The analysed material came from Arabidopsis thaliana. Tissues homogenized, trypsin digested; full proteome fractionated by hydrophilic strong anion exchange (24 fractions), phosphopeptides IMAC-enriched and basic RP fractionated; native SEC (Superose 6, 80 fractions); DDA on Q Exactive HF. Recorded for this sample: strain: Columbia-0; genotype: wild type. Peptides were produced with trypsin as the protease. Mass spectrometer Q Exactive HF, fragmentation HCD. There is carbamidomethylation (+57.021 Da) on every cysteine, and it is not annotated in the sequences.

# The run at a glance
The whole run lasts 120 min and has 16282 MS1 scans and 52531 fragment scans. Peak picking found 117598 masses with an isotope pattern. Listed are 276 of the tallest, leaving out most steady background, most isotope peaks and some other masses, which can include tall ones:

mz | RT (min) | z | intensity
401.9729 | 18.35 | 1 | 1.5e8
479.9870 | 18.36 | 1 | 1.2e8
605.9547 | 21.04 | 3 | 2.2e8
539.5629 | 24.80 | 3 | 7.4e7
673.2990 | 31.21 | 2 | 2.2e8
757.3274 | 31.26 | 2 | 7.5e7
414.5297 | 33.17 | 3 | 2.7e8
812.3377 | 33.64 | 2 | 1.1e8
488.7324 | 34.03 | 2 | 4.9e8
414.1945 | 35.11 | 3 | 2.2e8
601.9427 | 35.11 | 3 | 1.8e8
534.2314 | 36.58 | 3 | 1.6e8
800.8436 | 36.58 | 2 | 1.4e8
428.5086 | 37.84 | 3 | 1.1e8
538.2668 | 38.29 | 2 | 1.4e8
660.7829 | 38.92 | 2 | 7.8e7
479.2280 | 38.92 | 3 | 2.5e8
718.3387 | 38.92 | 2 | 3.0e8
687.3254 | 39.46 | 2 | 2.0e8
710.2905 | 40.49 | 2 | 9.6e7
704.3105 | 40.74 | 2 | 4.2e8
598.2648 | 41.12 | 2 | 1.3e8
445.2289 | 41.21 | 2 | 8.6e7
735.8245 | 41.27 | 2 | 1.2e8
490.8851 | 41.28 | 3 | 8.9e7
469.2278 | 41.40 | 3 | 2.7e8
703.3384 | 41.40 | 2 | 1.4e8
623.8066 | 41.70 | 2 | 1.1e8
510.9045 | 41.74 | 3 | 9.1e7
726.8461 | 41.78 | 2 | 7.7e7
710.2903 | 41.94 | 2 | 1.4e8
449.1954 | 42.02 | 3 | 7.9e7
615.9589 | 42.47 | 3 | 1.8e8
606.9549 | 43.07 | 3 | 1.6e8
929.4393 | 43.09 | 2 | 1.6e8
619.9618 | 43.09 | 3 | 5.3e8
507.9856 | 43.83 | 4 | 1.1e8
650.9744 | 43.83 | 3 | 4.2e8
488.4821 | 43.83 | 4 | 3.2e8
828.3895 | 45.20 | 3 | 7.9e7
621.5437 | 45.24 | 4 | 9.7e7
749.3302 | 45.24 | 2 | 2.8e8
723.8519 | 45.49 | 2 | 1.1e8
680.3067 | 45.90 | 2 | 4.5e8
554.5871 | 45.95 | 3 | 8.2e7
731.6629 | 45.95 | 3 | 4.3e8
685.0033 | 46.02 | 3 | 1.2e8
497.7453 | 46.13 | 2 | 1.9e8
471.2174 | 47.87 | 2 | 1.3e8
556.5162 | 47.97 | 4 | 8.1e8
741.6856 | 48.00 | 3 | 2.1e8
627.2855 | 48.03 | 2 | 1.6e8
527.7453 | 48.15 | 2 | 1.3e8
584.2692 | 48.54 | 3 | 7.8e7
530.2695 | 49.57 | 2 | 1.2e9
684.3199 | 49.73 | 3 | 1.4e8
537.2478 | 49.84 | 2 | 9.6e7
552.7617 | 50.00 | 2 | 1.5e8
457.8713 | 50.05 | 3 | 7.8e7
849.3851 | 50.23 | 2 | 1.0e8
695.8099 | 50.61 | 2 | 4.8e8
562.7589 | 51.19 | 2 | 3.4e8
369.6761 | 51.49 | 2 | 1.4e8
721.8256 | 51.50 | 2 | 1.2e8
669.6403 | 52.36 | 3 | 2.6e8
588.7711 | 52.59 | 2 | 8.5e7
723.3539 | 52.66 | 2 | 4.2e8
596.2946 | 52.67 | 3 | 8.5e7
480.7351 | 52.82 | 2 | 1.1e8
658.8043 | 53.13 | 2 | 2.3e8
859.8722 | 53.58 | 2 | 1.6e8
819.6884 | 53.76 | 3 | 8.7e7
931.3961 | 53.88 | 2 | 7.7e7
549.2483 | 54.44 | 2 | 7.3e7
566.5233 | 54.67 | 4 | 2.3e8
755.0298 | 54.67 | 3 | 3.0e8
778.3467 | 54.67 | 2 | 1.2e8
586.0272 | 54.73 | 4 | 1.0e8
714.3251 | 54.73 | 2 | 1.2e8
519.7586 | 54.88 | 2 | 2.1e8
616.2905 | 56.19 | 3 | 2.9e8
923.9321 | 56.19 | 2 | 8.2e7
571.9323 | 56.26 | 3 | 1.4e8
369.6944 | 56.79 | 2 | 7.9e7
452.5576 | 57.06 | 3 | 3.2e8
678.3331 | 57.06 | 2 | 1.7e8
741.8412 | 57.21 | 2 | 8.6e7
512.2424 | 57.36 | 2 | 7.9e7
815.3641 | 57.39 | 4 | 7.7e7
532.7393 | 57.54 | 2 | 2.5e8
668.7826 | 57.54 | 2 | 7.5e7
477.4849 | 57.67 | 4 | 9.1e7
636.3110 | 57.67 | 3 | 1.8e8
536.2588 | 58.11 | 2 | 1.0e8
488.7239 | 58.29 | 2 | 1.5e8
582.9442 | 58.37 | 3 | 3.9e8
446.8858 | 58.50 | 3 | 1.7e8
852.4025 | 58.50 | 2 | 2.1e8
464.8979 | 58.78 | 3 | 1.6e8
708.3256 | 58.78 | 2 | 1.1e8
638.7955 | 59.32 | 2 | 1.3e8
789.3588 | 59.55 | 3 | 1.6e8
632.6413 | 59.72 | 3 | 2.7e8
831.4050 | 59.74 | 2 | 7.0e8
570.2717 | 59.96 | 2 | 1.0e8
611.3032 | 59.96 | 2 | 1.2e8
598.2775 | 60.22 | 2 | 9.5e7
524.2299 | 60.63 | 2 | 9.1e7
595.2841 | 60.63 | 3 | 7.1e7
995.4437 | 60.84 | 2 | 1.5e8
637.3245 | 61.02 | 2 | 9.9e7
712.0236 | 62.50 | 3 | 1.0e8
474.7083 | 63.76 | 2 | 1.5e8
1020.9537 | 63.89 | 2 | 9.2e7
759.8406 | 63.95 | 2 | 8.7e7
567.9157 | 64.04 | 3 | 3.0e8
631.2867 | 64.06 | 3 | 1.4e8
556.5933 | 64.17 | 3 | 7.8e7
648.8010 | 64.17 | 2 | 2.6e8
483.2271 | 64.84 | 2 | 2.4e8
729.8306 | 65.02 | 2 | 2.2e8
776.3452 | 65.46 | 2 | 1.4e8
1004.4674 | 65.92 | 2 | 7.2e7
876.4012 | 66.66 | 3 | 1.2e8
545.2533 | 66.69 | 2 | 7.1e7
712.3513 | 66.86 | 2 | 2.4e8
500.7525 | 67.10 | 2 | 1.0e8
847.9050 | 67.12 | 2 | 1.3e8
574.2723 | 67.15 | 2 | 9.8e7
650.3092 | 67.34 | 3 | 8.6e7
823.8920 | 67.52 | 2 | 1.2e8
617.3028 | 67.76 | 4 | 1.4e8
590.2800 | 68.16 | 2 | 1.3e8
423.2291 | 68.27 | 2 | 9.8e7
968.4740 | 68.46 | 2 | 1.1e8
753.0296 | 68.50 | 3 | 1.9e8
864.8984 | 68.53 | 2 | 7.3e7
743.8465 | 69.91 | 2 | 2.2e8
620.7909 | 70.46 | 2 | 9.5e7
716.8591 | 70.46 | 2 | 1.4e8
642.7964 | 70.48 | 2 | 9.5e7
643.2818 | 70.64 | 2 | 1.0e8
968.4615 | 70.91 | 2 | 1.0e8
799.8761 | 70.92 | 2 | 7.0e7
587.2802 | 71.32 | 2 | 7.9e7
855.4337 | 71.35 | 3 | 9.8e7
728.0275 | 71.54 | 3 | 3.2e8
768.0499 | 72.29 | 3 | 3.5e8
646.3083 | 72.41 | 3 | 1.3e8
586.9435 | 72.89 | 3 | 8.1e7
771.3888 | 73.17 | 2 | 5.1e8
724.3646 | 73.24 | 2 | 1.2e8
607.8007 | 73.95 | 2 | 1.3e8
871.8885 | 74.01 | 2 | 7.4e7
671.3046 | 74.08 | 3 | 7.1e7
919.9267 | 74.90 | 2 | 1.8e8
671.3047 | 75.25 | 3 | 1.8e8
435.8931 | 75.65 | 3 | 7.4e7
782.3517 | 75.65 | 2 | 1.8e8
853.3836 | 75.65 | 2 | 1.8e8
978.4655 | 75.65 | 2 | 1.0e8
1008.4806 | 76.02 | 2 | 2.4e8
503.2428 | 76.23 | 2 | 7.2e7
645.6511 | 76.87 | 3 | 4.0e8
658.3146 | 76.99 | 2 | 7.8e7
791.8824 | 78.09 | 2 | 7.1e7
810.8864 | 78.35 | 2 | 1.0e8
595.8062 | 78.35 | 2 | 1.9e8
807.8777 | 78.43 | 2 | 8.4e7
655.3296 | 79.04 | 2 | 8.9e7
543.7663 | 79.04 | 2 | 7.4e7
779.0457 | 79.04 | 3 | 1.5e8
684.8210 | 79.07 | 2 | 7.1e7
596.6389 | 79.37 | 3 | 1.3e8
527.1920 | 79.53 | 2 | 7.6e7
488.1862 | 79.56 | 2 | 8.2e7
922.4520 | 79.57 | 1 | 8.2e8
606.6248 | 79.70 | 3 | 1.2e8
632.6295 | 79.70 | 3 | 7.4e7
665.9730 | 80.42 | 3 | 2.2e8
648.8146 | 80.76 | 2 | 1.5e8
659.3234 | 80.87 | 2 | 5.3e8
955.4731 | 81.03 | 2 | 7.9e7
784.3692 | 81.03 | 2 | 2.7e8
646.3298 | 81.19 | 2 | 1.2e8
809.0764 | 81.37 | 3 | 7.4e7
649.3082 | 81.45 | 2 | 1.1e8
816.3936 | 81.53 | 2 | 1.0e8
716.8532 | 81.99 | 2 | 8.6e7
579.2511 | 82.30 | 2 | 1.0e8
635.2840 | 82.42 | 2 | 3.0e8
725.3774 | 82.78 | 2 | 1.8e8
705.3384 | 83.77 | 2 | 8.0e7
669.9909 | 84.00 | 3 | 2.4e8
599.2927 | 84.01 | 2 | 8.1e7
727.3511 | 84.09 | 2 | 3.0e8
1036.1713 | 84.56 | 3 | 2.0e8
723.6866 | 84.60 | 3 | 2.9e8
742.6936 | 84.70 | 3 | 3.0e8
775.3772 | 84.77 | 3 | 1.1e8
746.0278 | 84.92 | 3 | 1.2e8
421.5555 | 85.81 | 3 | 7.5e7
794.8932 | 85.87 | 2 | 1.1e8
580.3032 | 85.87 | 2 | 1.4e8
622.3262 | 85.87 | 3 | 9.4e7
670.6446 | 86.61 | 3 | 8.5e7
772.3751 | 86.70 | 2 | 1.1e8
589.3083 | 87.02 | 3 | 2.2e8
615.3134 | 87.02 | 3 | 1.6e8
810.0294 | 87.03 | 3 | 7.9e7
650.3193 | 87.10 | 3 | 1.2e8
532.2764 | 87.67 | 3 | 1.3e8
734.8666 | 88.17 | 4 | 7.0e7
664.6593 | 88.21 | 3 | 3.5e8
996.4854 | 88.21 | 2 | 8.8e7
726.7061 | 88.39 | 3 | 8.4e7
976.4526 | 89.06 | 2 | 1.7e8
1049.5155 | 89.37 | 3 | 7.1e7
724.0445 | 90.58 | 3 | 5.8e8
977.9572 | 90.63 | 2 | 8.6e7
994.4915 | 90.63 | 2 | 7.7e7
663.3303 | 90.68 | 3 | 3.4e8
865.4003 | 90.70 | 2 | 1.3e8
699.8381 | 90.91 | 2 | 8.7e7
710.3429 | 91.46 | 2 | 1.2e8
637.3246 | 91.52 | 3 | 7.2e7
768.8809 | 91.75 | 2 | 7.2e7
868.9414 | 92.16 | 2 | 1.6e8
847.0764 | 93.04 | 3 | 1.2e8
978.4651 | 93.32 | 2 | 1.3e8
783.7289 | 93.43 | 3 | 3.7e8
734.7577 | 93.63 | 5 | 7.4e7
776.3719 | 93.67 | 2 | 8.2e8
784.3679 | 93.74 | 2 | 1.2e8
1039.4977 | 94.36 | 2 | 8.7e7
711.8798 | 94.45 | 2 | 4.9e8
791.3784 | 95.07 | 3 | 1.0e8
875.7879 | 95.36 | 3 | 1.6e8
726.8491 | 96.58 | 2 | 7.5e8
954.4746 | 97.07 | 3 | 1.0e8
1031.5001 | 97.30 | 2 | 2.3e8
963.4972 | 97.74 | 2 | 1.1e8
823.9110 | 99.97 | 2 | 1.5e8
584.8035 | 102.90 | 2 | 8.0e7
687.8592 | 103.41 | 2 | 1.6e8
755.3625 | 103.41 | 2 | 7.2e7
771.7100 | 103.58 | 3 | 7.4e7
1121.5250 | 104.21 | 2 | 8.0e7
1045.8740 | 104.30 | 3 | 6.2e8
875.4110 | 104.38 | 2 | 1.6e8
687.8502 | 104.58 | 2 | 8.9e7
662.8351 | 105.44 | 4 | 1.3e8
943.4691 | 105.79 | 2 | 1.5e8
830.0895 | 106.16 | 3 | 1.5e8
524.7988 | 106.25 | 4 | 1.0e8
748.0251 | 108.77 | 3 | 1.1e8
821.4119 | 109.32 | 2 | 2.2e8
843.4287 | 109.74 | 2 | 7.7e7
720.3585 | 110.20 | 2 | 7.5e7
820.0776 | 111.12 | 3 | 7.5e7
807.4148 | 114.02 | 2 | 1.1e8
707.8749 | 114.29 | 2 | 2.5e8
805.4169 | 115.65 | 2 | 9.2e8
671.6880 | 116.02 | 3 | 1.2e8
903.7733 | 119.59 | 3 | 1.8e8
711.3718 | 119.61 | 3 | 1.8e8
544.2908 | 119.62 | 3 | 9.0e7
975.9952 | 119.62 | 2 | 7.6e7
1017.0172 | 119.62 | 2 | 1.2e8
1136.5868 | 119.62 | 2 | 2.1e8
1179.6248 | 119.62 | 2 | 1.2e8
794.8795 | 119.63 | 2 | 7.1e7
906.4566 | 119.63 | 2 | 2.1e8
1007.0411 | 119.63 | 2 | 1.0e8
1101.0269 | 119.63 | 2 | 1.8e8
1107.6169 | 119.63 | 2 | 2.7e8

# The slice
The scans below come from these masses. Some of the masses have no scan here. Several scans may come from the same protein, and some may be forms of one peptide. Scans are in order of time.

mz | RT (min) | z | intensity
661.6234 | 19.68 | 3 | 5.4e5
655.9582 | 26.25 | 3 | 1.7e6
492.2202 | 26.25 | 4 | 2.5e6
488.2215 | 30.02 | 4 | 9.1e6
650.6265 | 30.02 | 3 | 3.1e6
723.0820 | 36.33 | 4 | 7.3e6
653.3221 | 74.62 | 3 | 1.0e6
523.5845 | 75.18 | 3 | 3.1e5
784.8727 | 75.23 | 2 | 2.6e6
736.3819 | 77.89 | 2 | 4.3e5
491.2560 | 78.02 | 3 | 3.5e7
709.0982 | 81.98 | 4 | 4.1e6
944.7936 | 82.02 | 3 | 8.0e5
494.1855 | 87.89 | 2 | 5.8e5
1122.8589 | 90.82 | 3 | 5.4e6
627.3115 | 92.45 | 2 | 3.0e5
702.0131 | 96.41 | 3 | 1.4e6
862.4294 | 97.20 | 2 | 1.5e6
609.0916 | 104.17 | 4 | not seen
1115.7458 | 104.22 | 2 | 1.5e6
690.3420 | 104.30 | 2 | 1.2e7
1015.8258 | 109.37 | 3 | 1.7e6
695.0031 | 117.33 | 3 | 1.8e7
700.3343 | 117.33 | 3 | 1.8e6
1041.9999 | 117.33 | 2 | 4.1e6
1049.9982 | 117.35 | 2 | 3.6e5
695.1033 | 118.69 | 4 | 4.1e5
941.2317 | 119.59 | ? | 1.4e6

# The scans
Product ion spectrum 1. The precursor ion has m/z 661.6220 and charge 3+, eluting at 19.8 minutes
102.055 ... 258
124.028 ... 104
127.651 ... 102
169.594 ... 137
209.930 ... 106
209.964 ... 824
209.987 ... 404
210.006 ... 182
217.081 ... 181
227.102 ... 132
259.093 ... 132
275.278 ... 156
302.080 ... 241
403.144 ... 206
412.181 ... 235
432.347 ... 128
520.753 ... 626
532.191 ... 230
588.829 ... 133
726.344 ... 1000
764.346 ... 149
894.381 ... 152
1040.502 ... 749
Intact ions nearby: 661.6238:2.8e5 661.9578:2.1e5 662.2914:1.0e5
Assignment: TN[+0.9840]GEEPNAEPETDGKEHK (about even, 60%)
Matched peaks: 102.055 immonium E, 217.081 b2, 227.102 EP internal, 259.093 EE internal, 403.144 b4, 412.181 EPNA internal, 520.753 y9^2, 532.191 b5, 726.344 y13^2, 1040.502 y9

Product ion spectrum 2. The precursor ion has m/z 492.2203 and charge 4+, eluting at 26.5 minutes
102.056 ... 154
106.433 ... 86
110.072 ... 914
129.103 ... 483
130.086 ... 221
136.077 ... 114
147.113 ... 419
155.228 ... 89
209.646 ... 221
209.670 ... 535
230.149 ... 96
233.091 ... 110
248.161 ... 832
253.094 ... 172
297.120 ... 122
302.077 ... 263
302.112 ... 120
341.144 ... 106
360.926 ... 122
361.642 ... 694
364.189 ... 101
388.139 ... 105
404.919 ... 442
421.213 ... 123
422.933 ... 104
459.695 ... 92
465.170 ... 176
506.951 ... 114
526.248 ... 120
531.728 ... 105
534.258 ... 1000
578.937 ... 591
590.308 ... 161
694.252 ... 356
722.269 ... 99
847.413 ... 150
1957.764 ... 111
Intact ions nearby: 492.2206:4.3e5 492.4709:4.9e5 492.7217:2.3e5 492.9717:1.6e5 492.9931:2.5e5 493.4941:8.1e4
Assignment: M[+15.9949]EDHQELPENHNVETK (highly likely, 90%)
Matched peaks: 102.056 immonium E, 110.072 immonium H, 129.103 y1-18, 130.086 y1-17, 147.113 y1, 230.149 y2-18, 248.161 y2, 341.144 PEN internal, 364.189 y6^2, 421.213 y7^2, 465.170 b4-64, 534.258 y9^2, 590.308 y5, 722.269 b6-64

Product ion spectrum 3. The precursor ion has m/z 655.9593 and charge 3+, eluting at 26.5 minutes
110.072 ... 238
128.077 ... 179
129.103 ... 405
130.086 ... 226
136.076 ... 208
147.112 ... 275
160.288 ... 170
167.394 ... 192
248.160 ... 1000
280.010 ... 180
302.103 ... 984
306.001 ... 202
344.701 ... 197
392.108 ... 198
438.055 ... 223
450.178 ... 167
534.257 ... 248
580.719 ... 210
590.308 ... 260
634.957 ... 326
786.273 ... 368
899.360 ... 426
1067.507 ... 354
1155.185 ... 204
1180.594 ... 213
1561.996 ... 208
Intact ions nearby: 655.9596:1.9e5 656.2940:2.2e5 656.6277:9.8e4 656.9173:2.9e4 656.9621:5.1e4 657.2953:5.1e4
The same neutral mass as scan 2, in a different charge state and at about the same time. Shared peaks include that scan's y1, y2, y5 and y9^2.
Assignment: M[+15.9949]EDHQELPENHNVETK (highly likely, 90%)
Matched peaks: 110.072 immonium H, 129.103 y1-18, 130.086 y1-17, 147.112 y1, 248.160 y2, 392.108 b3, 450.178 b7^2, 534.257 y9^2, 590.308 y5, 786.273 b6, 899.360 b7, 1067.507 y9, 1180.594 y10

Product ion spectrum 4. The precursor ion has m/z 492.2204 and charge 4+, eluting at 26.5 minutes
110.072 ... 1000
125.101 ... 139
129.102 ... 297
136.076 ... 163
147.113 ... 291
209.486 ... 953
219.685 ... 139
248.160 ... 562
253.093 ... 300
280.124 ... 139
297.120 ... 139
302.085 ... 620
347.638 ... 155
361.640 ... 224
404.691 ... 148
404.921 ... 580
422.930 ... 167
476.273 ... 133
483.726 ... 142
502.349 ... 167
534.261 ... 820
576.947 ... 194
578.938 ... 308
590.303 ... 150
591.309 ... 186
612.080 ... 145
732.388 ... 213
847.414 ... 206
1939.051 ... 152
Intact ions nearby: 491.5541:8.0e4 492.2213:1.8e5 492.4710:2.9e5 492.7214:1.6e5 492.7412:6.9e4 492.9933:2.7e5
Same precursor as scan 2 and at about the same time. Recurring here: that scan's y1, y2 and y9^2.
Assignment: M[+15.9949]EDHQELPENHNVETK (highly likely, 90%)
Matched peaks: 110.072 immonium H, 129.102 y1-18, 147.113 y1, 248.160 y2, 476.273 y4, 534.261 y9^2

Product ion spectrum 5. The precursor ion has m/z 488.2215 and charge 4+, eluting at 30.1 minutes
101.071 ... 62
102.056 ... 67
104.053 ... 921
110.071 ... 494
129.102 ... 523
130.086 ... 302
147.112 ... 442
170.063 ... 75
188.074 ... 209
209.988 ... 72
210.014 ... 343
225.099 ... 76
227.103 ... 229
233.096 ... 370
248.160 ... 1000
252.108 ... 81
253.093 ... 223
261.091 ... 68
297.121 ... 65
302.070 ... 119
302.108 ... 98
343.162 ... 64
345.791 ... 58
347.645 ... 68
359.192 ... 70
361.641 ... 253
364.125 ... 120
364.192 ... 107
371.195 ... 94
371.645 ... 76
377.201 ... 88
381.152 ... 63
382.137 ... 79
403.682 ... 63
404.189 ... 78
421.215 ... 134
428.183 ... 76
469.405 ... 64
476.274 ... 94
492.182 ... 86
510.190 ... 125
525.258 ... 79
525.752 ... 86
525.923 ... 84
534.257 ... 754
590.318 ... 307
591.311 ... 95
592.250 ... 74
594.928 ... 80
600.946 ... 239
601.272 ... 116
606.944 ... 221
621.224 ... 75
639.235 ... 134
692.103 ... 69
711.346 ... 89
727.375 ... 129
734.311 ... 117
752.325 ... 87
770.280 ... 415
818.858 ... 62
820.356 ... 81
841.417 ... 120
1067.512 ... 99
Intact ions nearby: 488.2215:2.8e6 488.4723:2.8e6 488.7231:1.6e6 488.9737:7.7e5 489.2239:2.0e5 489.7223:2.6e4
Against scan 2, the neutral mass is about 16.00 Da lighter. Shared peaks include scan 2's y1, y2, y5, y6^2, y7^2 and y9^2.
Assignment: MEDHQELPENHNVETK (almost certain, 99%)
Matched peaks: 101.071 immonium Q, 102.056 immonium E, 104.053 immonium M, 110.071 immonium H, 129.102 y1-18, 130.086 y1-17, 147.112 y1, 225.099 DH-28 internal, 227.103 PE internal, 233.096 a2, 248.160 y2, 252.108 NH internal, 253.093 DH internal, 261.091 b2, 343.162 NVE internal, 359.192 y3-18, 364.125 EDH-18 internal, 364.192 y6^2, 371.195 QEL internal, 377.201 y3, 381.152 DHQ internal, 382.137 EDH internal, 421.215 y7^2, 476.274 y4, 525.258 y9-18^2, 525.752 y9-17^2, 534.257 y9^2, 590.318 y5, 592.250 PENHN internal, 606.944 y15^3, 727.375 y6, 770.280 b6, 841.417 y7, 1067.512 y9

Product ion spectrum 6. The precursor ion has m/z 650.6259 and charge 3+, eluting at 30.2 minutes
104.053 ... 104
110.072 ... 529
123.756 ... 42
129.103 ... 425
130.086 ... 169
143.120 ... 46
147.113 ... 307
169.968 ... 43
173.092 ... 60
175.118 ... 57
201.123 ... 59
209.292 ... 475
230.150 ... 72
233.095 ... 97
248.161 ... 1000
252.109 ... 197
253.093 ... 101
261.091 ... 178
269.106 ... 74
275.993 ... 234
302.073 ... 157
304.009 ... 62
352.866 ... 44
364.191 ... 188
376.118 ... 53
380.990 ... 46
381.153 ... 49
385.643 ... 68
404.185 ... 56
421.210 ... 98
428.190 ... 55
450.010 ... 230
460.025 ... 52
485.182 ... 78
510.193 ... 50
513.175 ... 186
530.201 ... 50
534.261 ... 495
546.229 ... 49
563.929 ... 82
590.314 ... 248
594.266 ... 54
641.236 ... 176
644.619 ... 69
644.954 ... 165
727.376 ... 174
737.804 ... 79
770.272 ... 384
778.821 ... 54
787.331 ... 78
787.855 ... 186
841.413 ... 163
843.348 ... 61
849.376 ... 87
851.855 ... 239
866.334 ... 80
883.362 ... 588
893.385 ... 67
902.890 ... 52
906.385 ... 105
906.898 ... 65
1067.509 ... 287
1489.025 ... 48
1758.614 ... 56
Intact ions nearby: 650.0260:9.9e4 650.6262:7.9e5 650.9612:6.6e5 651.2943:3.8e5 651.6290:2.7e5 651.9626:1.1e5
Same neutral mass as scan 5, at another charge and at about the same time. Recurring here: scan 5's y2, y5, y6, y6^2, y7, y7^2, y9 and y9^2.
Assignment: MEDHQELPENHNVETK (almost certain, 99%)
Matched peaks: 104.053 immonium M, 110.072 immonium H, 129.103 y1-18, 130.086 y1-17, 147.113 y1, 230.150 y2-18, 233.095 a2, 248.161 y2, 252.109 NH internal, 253.093 DH internal, 261.091 b2, 364.191 y6^2, 376.118 b3, 381.153 DHQ internal, 385.643 b6^2, 421.210 y7^2, 485.182 a4, 510.193 EDHQ internal, 513.175 b4, 534.261 y9^2, 546.229 b9-18^2, 563.929 y14^3, 590.314 y5, 641.236 b5, 644.619 parent-18^3, 644.954 parent-17^3, 727.376 y6, 737.804 b12^2, 770.272 b6, 778.821 b13-17^2, 787.331 b13^2, 841.413 y7, 843.348 b14-17^2, 851.855 b14^2, 866.334 b7-17, 883.362 b7, 893.385 b15-18^2, 1067.509 y9

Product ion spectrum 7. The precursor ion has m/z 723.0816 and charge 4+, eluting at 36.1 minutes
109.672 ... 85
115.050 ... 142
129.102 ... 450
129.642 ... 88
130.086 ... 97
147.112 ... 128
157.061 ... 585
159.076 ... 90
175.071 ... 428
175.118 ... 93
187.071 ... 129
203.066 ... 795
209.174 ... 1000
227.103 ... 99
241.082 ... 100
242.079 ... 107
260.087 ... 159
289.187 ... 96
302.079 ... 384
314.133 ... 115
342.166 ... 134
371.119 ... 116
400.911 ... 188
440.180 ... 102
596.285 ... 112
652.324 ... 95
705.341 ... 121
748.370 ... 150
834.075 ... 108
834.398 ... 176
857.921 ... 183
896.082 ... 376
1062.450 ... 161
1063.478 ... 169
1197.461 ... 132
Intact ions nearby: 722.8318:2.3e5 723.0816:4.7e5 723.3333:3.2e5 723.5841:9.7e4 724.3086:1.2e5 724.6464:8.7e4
Assignment: SDGEEQEAAKEPNAELKTDGENQEAAK picked at isotope +1 (highly likely, 90%)
Matched peaks: 129.102 y1-18, 130.086 y1-17, 147.112 y1, 159.076 GE-28 internal, 175.071 a2, 187.071 GE internal, 203.066 b2, 227.103 EP internal, 242.079 b3-18, 260.087 b3, 289.187 y3, 371.119 b4-18, 652.324 y12^2, 705.341 y20^3, 748.370 y21^3, 834.075 y23^3, 857.921 y16^2, 896.082 y25^3, 1062.450 y10

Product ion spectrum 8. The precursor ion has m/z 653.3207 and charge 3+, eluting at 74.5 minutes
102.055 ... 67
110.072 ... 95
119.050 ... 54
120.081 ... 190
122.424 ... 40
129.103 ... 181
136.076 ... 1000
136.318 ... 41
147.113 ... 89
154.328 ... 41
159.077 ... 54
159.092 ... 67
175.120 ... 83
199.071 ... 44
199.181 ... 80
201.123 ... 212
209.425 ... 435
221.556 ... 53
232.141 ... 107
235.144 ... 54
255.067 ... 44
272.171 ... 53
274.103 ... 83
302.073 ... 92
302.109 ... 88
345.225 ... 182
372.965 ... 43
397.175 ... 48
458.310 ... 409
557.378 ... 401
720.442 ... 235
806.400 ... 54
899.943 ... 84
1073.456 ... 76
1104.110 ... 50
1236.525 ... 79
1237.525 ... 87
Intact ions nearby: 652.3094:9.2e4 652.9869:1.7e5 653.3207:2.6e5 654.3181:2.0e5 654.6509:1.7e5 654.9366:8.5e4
Assignment: TGDAGRVDEDGYYVILGR picked at isotope +2 (almost certain, 99%)
Matched peaks: 102.055 immonium E, 136.076 immonium Y, 159.077 b2, 175.120 y1, 232.141 y2, 274.103 b3, 345.225 y3, 458.310 y4, 557.378 y5, 720.442 y6, 1073.456 b11, 1236.525 b12, 1237.525 b12+i

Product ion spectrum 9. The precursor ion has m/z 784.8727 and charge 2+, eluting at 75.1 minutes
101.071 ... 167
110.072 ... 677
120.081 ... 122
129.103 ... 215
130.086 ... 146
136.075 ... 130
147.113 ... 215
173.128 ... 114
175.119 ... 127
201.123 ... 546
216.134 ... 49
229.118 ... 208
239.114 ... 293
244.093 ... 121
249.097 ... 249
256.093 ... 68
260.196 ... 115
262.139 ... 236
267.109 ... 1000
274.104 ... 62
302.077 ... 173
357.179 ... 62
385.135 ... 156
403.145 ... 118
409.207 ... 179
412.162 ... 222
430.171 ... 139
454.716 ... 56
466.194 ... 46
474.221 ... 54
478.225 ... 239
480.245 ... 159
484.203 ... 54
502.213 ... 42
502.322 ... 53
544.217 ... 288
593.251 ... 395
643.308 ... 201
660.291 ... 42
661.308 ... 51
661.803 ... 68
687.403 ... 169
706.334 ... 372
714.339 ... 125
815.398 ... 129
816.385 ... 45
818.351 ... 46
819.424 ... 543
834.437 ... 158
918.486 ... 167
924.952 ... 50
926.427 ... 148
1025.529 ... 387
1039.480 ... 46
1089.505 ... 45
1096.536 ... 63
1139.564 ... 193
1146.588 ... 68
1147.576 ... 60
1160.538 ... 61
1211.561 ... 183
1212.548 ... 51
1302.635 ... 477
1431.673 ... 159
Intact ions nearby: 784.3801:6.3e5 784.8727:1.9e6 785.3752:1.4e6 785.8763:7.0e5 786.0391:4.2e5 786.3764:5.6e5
Assignment: HEYNPLTAYAFDK (almost certain, 99%)
Matched peaks: 110.072 immonium H, 120.081 immonium F, 129.103 y1-18, 130.086 y1-17, 136.075 immonium Y, 147.113 y1, 239.114 a2, 249.097 b2-18, 262.139 y2, 267.109 b2, 409.207 y3, 412.162 b3-18, 430.171 b3, 454.716 b8-18^2, 480.245 y4, 544.217 b4, 643.308 y5, 714.339 y6, 815.398 y7, 926.427 b8, 1025.529 y9, 1089.505 b9, 1139.564 y10, 1160.538 b10, 1302.635 y11, 1431.673 y12

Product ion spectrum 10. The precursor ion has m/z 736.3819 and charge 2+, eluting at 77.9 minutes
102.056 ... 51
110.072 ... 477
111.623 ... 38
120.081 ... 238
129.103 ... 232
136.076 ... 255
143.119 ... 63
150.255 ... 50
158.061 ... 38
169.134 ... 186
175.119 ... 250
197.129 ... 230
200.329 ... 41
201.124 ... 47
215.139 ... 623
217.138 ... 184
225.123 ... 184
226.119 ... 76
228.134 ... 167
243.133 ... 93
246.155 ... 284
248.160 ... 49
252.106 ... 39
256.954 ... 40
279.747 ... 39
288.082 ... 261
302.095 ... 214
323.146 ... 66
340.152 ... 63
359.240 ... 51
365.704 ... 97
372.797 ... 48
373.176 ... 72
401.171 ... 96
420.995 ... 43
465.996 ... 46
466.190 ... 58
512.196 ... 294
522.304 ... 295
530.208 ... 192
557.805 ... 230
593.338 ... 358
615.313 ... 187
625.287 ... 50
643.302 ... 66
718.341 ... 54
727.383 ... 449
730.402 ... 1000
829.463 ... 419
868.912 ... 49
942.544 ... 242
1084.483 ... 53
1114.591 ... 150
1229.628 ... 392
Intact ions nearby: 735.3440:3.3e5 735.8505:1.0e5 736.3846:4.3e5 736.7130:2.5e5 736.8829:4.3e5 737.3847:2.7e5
Assignment: EIDGDLVHAYLAR (almost certain, 99%)
Matched peaks: 102.056 a1, 110.072 immonium H, 136.076 immonium Y, 175.119 y1, 215.139 a2, 225.123 b2-18, 243.133 b2, 246.155 y2, 288.082 DGD internal, 340.152 b3-18, 359.240 y3, 365.704 y6^2, 512.196 b5-18, 522.304 y4, 530.208 b5, 557.805 y10^2, 593.338 y5, 615.313 y11^2, 625.287 b6-18, 643.302 b6, 727.383 parent-18^2, 730.402 y6, 829.463 y7, 942.544 y8, 1114.591 y10, 1229.628 y11

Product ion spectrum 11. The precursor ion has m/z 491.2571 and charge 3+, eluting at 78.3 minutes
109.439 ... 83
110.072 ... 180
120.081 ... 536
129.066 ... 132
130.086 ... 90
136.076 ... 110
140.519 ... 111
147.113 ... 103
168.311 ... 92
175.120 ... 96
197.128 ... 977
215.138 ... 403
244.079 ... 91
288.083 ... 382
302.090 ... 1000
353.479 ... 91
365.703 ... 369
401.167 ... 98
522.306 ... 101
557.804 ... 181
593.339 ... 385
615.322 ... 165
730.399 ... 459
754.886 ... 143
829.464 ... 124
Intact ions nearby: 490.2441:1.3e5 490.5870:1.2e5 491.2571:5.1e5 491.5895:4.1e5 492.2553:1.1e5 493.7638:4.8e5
Same neutral mass as scan 10, at another charge and at about the same time. Recurring here: scan 10's y1, y4, y5, y6, y6^2, y7, y10^2 and y11^2.
Assignment: EIDGDLVHAYLAR (almost certain, 99%)
Matched peaks: 110.072 immonium H, 136.076 immonium Y, 175.120 y1, 215.138 a2, 288.083 DGD internal, 365.703 y6^2, 401.167 IDGD internal, 522.306 y4, 557.804 y10^2, 593.339 y5, 615.322 y11^2, 730.399 y6, 829.464 y7

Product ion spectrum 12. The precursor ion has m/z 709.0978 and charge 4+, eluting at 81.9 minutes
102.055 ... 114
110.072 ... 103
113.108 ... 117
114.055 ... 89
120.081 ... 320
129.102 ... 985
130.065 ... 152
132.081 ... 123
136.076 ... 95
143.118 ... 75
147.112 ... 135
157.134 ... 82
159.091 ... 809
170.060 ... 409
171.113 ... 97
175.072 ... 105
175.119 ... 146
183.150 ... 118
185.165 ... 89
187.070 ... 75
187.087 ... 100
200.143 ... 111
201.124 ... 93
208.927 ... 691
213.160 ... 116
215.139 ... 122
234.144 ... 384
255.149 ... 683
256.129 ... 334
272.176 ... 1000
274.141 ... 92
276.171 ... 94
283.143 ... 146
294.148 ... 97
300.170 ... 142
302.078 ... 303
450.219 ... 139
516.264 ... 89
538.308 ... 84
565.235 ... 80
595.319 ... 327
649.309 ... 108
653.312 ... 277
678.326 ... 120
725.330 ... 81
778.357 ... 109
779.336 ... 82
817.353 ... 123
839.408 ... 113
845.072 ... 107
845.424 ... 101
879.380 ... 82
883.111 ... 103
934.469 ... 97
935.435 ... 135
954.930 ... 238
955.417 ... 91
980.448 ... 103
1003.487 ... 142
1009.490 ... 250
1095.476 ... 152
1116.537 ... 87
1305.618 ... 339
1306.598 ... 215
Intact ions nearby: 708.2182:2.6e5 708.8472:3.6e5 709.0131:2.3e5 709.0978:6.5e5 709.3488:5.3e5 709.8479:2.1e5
Assignment: WLEDGNIHSSIFKPIDSSQIDTDSK picked at isotope +1 (highly likely, 85%)
Matched peaks: 102.055 immonium E, 110.072 immonium H, 120.081 immonium F, 129.102 y1-18, 147.112 y1, 159.091 immonium W, 234.144 y2, 272.176 a2, 300.170 b2, 450.219 y4, 653.312 y12^2, 678.326 y6, 845.072 y23^3, 934.469 y17^2, 980.448 y9, 1095.476 y10, 1305.618 y12

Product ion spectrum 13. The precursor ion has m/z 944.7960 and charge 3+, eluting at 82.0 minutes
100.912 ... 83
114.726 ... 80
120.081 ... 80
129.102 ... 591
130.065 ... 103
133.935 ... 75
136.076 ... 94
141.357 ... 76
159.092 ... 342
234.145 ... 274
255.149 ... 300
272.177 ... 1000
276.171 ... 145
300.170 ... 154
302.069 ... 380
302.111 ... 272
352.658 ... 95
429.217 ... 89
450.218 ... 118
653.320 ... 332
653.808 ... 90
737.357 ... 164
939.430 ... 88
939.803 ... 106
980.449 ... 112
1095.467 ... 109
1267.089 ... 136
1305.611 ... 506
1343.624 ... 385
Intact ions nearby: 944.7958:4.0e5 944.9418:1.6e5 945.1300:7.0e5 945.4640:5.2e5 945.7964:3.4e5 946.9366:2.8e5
Assignment: WLEDGNIHSSIFKPIDSSQIDTDSK (highly likely, 90%)
Matched peaks: 120.081 immonium F, 129.102 y1-18, 159.092 immonium W, 234.145 y2, 272.177 a2, 276.171 FK internal, 300.170 b2, 429.217 b3, 450.218 y4, 653.320 y12^2, 980.449 y9, 1095.467 y10, 1267.089 y23^2, 1305.611 y12, 1343.624 b24^2

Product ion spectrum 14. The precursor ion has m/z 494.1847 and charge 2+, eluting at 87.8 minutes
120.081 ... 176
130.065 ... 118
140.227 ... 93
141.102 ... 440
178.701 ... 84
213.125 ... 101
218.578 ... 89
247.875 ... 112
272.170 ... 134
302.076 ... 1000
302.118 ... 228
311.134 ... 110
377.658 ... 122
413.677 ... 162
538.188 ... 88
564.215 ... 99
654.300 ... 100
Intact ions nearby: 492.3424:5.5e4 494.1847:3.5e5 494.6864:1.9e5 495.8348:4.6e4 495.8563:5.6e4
Assignment: not identified

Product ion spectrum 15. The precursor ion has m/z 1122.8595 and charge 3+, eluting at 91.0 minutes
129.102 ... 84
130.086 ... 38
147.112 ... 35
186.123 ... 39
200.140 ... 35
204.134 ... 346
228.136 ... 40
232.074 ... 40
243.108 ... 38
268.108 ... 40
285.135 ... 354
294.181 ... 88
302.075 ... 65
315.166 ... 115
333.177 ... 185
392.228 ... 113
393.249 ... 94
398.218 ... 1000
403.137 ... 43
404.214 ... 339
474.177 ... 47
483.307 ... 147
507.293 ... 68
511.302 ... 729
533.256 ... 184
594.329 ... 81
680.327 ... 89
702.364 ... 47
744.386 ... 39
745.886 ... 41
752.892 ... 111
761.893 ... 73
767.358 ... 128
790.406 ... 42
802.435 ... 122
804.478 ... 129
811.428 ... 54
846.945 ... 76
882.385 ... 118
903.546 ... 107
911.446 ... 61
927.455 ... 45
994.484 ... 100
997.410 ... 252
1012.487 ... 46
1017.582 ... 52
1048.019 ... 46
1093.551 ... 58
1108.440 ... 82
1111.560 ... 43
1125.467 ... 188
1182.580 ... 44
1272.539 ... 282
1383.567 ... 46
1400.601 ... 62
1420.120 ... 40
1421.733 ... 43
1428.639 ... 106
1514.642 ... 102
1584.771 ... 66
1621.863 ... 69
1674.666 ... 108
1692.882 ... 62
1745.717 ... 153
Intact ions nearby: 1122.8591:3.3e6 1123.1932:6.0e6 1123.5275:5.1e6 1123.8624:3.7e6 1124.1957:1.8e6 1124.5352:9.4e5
Assignment: FHLIPPVVNSTSETVACNQFQDDSFEAEGK (almost certain, 99%)
Matched peaks: 129.102 y1-18, 130.086 y1-17, 147.112 y1, 186.123 y2-18, 204.134 y2, 232.074 AC internal, 243.108 NQ internal, 285.135 b2, 294.181 PPV internal, 315.166 y3-18, 333.177 y3, 393.249 PPVV internal, 398.218 b3, 403.137 CNQ internal, 404.214 y4, 474.177 ACNQ internal, 483.307 a4, 507.293 PPVVN internal, 511.302 b4, 533.256 y5, 594.329 b11-18^2, 680.327 y6, 702.364 b13-18^2, 752.892 b14-18^2, 761.893 b14^2, 767.358 y7, 802.435 b15-18^2, 804.478 b7, 811.428 b15^2, 846.945 b16^2, 882.385 y8, 903.546 b8, 997.410 y9, 1017.582 b9, 1048.019 b19^2, 1108.440 y10-17, 1125.467 y10, 1272.539 y11, 1383.567 y12-17, 1400.601 y12, 1420.120 y26-17^2, 1421.733 b13, 1428.639 y26^2, 1514.642 y13, 1621.863 b15, 1674.666 y14, 1692.882 b16, 1745.717 y15

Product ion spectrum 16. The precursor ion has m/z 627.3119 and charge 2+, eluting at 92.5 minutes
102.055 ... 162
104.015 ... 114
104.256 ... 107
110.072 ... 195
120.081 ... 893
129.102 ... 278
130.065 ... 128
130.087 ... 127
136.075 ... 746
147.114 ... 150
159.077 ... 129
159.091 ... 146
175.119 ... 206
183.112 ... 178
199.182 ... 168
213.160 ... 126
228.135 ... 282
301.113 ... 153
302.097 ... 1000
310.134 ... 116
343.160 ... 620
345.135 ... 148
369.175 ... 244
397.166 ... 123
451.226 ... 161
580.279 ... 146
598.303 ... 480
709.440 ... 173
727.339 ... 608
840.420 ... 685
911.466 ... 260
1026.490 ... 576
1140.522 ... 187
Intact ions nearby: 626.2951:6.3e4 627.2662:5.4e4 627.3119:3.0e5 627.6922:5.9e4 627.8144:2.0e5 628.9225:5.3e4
Assignment: LNDALEFFER (almost certain, 99%)
Matched peaks: 102.055 immonium E, 120.081 immonium F, 175.119 y1, 228.135 b2, 301.113 NDA internal, 343.160 b3, 397.166 b4-17, 451.226 y3, 580.279 y4-18, 598.303 y4, 727.339 y5, 840.420 y6, 911.466 y7, 1026.490 y8, 1140.522 y9

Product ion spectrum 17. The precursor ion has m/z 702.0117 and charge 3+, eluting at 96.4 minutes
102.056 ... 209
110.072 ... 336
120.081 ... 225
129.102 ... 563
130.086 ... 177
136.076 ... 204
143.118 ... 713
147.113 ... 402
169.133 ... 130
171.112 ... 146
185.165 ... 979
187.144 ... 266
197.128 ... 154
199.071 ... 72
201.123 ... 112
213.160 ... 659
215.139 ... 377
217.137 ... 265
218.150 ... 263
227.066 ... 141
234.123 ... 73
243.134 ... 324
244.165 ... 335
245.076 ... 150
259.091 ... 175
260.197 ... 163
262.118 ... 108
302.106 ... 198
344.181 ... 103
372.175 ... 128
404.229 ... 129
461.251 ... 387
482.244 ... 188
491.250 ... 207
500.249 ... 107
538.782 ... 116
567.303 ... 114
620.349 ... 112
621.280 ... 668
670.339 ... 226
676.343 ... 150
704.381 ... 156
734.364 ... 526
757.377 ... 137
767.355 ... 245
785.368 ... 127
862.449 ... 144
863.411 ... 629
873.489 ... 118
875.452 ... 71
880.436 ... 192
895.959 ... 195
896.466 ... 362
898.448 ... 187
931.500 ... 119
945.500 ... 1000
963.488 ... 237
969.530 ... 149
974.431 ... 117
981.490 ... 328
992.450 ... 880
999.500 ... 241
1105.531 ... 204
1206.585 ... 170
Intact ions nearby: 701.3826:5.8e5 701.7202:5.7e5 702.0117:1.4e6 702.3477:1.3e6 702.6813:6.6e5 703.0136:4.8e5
Assignment: EDESKPVITLEELCGWAK (almost certain, 99%)
Matched peaks: 102.056 a1, 129.102 y1-18, 130.086 y1-17, 147.113 y1, 201.123 y2-17, 218.150 y2, 227.066 b2-18, 245.076 b2, 344.181 TLE internal, 372.175 LEE internal, 404.229 y3, 461.251 y4, 491.250 b9-18^2, 500.249 b9^2, 621.280 y5, 734.364 y6, 757.377 a7, 767.355 b7-18, 785.368 b7, 863.411 y7, 880.436 b8-18, 898.448 b8, 974.431 y8-18, 981.490 b9-18, 992.450 y8, 999.500 b9, 1105.531 y9, 1206.585 y10

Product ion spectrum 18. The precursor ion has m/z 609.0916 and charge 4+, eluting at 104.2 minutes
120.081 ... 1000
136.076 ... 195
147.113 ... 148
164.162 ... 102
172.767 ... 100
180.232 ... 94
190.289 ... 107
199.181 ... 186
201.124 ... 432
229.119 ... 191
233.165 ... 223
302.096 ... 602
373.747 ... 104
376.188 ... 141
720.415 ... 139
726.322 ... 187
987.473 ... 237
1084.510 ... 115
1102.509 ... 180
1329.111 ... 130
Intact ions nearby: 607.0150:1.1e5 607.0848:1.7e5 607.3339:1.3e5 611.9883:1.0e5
Assignment: none found

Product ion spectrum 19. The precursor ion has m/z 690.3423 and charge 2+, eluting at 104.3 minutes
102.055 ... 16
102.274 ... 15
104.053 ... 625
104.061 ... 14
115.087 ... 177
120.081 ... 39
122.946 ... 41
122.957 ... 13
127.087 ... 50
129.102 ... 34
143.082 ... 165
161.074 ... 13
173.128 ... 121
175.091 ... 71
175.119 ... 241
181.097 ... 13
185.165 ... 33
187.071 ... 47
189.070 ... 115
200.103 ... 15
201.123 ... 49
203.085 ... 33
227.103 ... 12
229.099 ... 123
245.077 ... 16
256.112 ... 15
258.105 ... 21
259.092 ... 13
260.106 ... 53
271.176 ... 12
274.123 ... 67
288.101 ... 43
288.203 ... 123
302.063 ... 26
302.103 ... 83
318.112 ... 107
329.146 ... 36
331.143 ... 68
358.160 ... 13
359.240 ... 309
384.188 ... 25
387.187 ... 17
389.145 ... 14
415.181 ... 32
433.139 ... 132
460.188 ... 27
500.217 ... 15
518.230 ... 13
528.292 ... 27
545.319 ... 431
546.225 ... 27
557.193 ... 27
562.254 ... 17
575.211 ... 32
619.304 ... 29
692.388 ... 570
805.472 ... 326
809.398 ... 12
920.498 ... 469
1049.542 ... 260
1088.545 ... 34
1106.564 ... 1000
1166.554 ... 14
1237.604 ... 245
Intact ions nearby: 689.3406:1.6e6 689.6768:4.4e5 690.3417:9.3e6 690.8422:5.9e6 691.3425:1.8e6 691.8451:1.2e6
Assignment: AAMGEDLFWAIR (almost certain, 99%)
Matched peaks: 102.055 immonium E, 104.053 immonium M, 115.087 a2, 120.081 immonium F, 143.082 b2, 161.074 MG-28 internal, 175.091 AM-28 internal, 175.119 y1, 187.071 GE internal, 189.070 MG internal, 203.085 AM internal, 245.077 ED internal, 256.112 b3-18, 260.106 AMG internal, 271.176 y2-17, 274.123 b3, 288.203 y2, 318.112 MGE internal, 331.143 b4, 358.160 EDL internal, 359.240 y3, 415.181 GEDL internal, 433.139 MGED internal, 460.188 b5, 528.292 y4-17, 545.319 y4, 575.211 b6, 619.304 y10^2, 692.388 y5, 805.472 y6, 920.498 y7, 1049.542 y8, 1088.545 y9-18, 1106.564 y9, 1237.604 y10

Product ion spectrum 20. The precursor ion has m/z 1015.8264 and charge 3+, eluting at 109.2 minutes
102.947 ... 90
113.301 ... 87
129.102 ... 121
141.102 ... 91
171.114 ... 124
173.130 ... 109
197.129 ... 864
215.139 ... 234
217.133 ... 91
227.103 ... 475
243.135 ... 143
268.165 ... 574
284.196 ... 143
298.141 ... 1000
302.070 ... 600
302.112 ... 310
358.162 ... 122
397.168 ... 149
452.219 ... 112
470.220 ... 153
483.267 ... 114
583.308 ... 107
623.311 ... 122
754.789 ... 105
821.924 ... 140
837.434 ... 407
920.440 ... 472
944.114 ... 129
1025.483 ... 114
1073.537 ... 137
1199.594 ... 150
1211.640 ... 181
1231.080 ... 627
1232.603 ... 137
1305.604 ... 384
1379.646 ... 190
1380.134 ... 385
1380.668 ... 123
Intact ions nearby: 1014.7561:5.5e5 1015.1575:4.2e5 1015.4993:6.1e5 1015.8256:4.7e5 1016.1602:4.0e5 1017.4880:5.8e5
Assignment: ITAPEAPYNDEQM[+15.9949]KDIFQVTIEAFEK picked at isotope +2 (about even, 60%)
Matched peaks: 129.102 y1-18, 197.129 b2-18, 215.139 b2, 268.165 b3-18, 298.141 APE internal, 583.308 b6, 623.311 y5, 837.434 y7, 1211.640 y10, 1231.080 y20^2, 1379.646 y23^2

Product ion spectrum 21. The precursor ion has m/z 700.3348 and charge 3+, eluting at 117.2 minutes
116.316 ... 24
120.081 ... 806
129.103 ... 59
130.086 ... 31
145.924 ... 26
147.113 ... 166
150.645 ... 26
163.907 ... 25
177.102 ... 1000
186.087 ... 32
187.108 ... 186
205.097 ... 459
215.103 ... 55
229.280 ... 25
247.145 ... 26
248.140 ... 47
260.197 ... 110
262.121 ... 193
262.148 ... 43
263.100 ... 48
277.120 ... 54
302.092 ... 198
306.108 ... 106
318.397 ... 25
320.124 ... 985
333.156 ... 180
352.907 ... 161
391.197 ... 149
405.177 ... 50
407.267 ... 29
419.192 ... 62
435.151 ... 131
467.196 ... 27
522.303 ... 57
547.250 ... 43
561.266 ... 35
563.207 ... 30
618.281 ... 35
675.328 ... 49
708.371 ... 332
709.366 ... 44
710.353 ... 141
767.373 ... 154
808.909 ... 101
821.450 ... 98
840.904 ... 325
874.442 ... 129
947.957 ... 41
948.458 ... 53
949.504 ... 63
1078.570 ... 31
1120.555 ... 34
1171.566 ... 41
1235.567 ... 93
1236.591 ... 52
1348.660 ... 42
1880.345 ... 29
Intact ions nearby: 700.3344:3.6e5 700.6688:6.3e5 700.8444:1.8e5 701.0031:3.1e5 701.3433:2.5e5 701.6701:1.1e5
Assignment: GFDVFNALDVM[+15.9949]HNESFLK (almost certain, 99%)
Matched peaks: 120.081 immonium F, 129.103 y1-18, 130.086 y1-17, 147.113 y1, 177.102 a2, 186.087 NA internal, 187.108 DV-28 internal, 205.097 b2, 215.103 DV internal, 247.145 VF internal, 260.197 y2, 262.121 FN internal, 320.124 b3, 333.156 FNA internal, 391.197 a4, 407.267 y3, 419.192 b4, 710.353 y12^2, 767.373 y13^2, 808.909 y14-64^2, 840.904 y14^2, 874.442 y7, 947.957 y16^2, 948.458 y16^2+i, 1120.555 y9, 1235.567 y10, 1348.660 y11

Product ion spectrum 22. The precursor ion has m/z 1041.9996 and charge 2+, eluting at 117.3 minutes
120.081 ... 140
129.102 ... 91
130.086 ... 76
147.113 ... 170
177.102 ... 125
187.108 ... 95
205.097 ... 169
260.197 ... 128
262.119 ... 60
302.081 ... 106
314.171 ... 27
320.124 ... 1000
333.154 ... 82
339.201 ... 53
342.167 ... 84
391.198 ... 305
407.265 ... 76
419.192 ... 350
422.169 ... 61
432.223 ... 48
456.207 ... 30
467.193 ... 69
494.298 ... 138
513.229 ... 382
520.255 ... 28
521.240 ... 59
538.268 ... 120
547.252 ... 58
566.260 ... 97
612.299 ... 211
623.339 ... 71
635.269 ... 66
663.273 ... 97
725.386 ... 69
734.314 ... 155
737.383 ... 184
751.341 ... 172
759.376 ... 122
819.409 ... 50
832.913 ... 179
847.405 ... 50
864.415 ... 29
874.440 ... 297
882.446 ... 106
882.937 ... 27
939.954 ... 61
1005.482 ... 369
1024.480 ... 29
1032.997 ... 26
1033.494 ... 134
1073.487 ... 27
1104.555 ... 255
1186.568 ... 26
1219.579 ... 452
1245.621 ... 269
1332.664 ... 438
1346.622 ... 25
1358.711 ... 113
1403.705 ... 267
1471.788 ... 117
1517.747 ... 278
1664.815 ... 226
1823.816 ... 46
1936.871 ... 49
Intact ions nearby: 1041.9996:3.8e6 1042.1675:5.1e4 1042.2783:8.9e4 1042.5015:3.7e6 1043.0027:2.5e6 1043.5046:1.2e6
Relative to scan 21, the neutral mass is about 16.00 Da lighter. The peaks in common include that scan's b2, b3, b4, y1, y2, y3 and y7. Shifted by that mass, divided by the ion's charge: that scan's y9 to 1104.555, y10 to 1219.579, y11 to 1332.664, y13^2 to 759.376, y14^2 to 832.913.
Assignment: GFDVFNALDVMHNESFLK (almost certain, 99%)
Matched peaks: 120.081 immonium F, 129.102 y1-18, 130.086 y1-17, 147.113 y1, 177.102 a2, 205.097 b2, 260.197 y2, 262.119 FN internal, 320.124 b3, 333.154 FNA internal, 391.198 a4, 407.265 y3, 419.192 b4, 432.223 VFNA internal, 494.298 y4, 538.268 a5, 566.260 b5, 623.339 y5, 663.273 b6-17, 734.314 b7-17, 737.383 y6, 751.341 b7, 759.376 y13^2, 832.913 y14^2, 847.405 b8-17, 864.415 b8, 874.440 y7, 882.446 y15^2, 939.954 y16^2, 1005.482 y8, 1032.997 parent-18^2, 1033.494 parent-17^2, 1104.555 y9, 1219.579 y10, 1332.664 y11, 1346.622 b12, 1403.705 y12, 1517.747 y13, 1664.815 y14, 1823.816 b16, 1936.871 b17

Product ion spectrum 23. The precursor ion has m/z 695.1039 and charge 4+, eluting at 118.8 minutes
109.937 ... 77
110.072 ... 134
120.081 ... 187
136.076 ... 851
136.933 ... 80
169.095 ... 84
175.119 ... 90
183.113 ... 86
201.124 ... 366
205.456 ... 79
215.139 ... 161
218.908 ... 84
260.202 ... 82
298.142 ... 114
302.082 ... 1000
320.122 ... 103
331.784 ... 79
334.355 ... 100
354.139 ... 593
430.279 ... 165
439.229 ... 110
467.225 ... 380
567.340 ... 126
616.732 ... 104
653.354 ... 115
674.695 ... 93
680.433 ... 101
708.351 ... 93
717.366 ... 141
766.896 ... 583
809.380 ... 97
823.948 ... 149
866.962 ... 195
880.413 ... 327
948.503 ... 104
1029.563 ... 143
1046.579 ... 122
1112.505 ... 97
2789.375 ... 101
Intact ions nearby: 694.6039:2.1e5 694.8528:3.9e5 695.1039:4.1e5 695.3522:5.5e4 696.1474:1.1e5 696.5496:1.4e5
Assignment: TDHIPSTGAYSLVECVHDLLHLAAR picked at isotope +2 (highly likely, 90%)
Matched peaks: 110.072 immonium H, 136.076 immonium Y, 175.119 y1, 183.113 SL-18 internal, 201.124 SL internal, 354.139 b3, 430.279 y4, 439.229 a4, 467.225 b4, 567.340 y5, 680.433 y6, 708.351 y12-18^2, 717.366 y12^2, 766.896 y13^2, 809.380 b8, 866.962 y15^2, 880.413 b9, 948.503 y16^2, 1112.505 b11-18

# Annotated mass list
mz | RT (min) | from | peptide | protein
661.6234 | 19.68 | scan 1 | TN[+0.9840]GEEPNAEPETDGKEHK (uncertain) | PDS5E, if the peptide is right
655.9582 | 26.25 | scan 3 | M[+15.9949]EDHQELPENHNVETK | PDS5E
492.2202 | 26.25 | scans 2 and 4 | M[+15.9949]EDHQELPENHNVETK | PDS5E
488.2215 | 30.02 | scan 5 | MEDHQELPENHNVETK | PDS5E
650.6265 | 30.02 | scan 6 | MEDHQELPENHNVETK | PDS5E
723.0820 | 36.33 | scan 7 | SDGEEQEAAKEPNAELKTDGENQEAAK picked at isotope +1 | PDS5E
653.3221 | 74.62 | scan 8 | TGDAGRVDEDGYYVILGR picked at isotope +2 | AAE13
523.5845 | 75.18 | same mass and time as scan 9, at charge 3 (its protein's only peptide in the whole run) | HEYNPLTAYAFDK | KIN7D (rests on one peptide)
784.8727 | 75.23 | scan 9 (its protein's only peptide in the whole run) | HEYNPLTAYAFDK | KIN7D (rests on one peptide)
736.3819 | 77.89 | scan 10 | EIDGDLVHAYLAR | DNA topoisomerase (F4JRX3)
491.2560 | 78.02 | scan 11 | EIDGDLVHAYLAR | DNA topoisomerase (F4JRX3)
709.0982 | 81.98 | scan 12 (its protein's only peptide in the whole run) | WLEDGNIHSSIFKPIDSSQIDTDSK picked at isotope +1 | tRNA (guanine(10)-N(2))-methyltransferase (A0A5S9XFT6) (rests on one peptide)
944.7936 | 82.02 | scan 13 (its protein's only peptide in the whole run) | WLEDGNIHSSIFKPIDSSQIDTDSK | tRNA (guanine(10)-N(2))-methyltransferase (A0A5S9XFT6) (rests on one peptide)
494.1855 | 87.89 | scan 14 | not assigned | -
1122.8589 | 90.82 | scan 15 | FHLIPPVVNSTSETVACNQFQDDSFEAEGK | AAE13
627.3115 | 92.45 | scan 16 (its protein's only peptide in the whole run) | LNDALEFFER | hypothetical protein (A0A7G2E1J7) (rests on one peptide)
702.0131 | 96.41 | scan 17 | EDESKPVITLEELCGWAK | AAE13
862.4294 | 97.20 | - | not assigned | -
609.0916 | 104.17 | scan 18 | not assigned | -
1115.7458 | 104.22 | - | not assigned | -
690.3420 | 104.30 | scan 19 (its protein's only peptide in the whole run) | AAMGEDLFWAIR | At5g44380 (or a close relative) (rests on one peptide)
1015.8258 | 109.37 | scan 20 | ITAPEAPYNDEQM[+15.9949]KDIFQVTIEAFEK picked at isotope +2 (uncertain) | PDS5E, if the peptide is right
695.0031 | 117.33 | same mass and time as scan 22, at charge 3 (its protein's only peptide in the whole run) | GFDVFNALDVMHNESFLK | NMT1 (rests on one peptide)
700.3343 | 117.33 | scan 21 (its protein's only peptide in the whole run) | GFDVFNALDVM[+15.9949]HNESFLK | NMT1 (rests on one peptide)
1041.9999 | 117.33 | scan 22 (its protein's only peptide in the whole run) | GFDVFNALDVMHNESFLK | NMT1 (rests on one peptide)
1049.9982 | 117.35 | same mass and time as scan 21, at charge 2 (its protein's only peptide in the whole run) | GFDVFNALDVM[+15.9949]HNESFLK | NMT1 (rests on one peptide)
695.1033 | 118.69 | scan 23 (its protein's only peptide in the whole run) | TDHIPSTGAYSLVECVHDLLHLAAR picked at isotope +2 | tRNA (guanine(10)-N(2))-methyltransferase (A0A5S9XFT6) (rests on one peptide)
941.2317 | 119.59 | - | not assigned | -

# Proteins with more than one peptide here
- Scans 2, 3, 4, 5, 6 and 7: 2 peptides of Sister chromatid cohesion protein PDS5 homolog E (PDS5E, Q9S9P0). These scans cover residues 775-790 and 836-862 of its 990 residues. Scans 1 and 20 may belong here too.
- Scans 8, 15 and 17: 3 peptides of Malonate--CoA ligase (AAE13, Q8H151). These scans cover residues 202-231, 475-492 and 552-569 of its 608 residues.
- Scans 12, 13 and 23: 2 peptides of tRNA (guanine(10)-N(2))-methyltransferase (At3g26410, A0A5S9XFT6). These scans cover residues 335-359 and 439-463 of its 477 residues.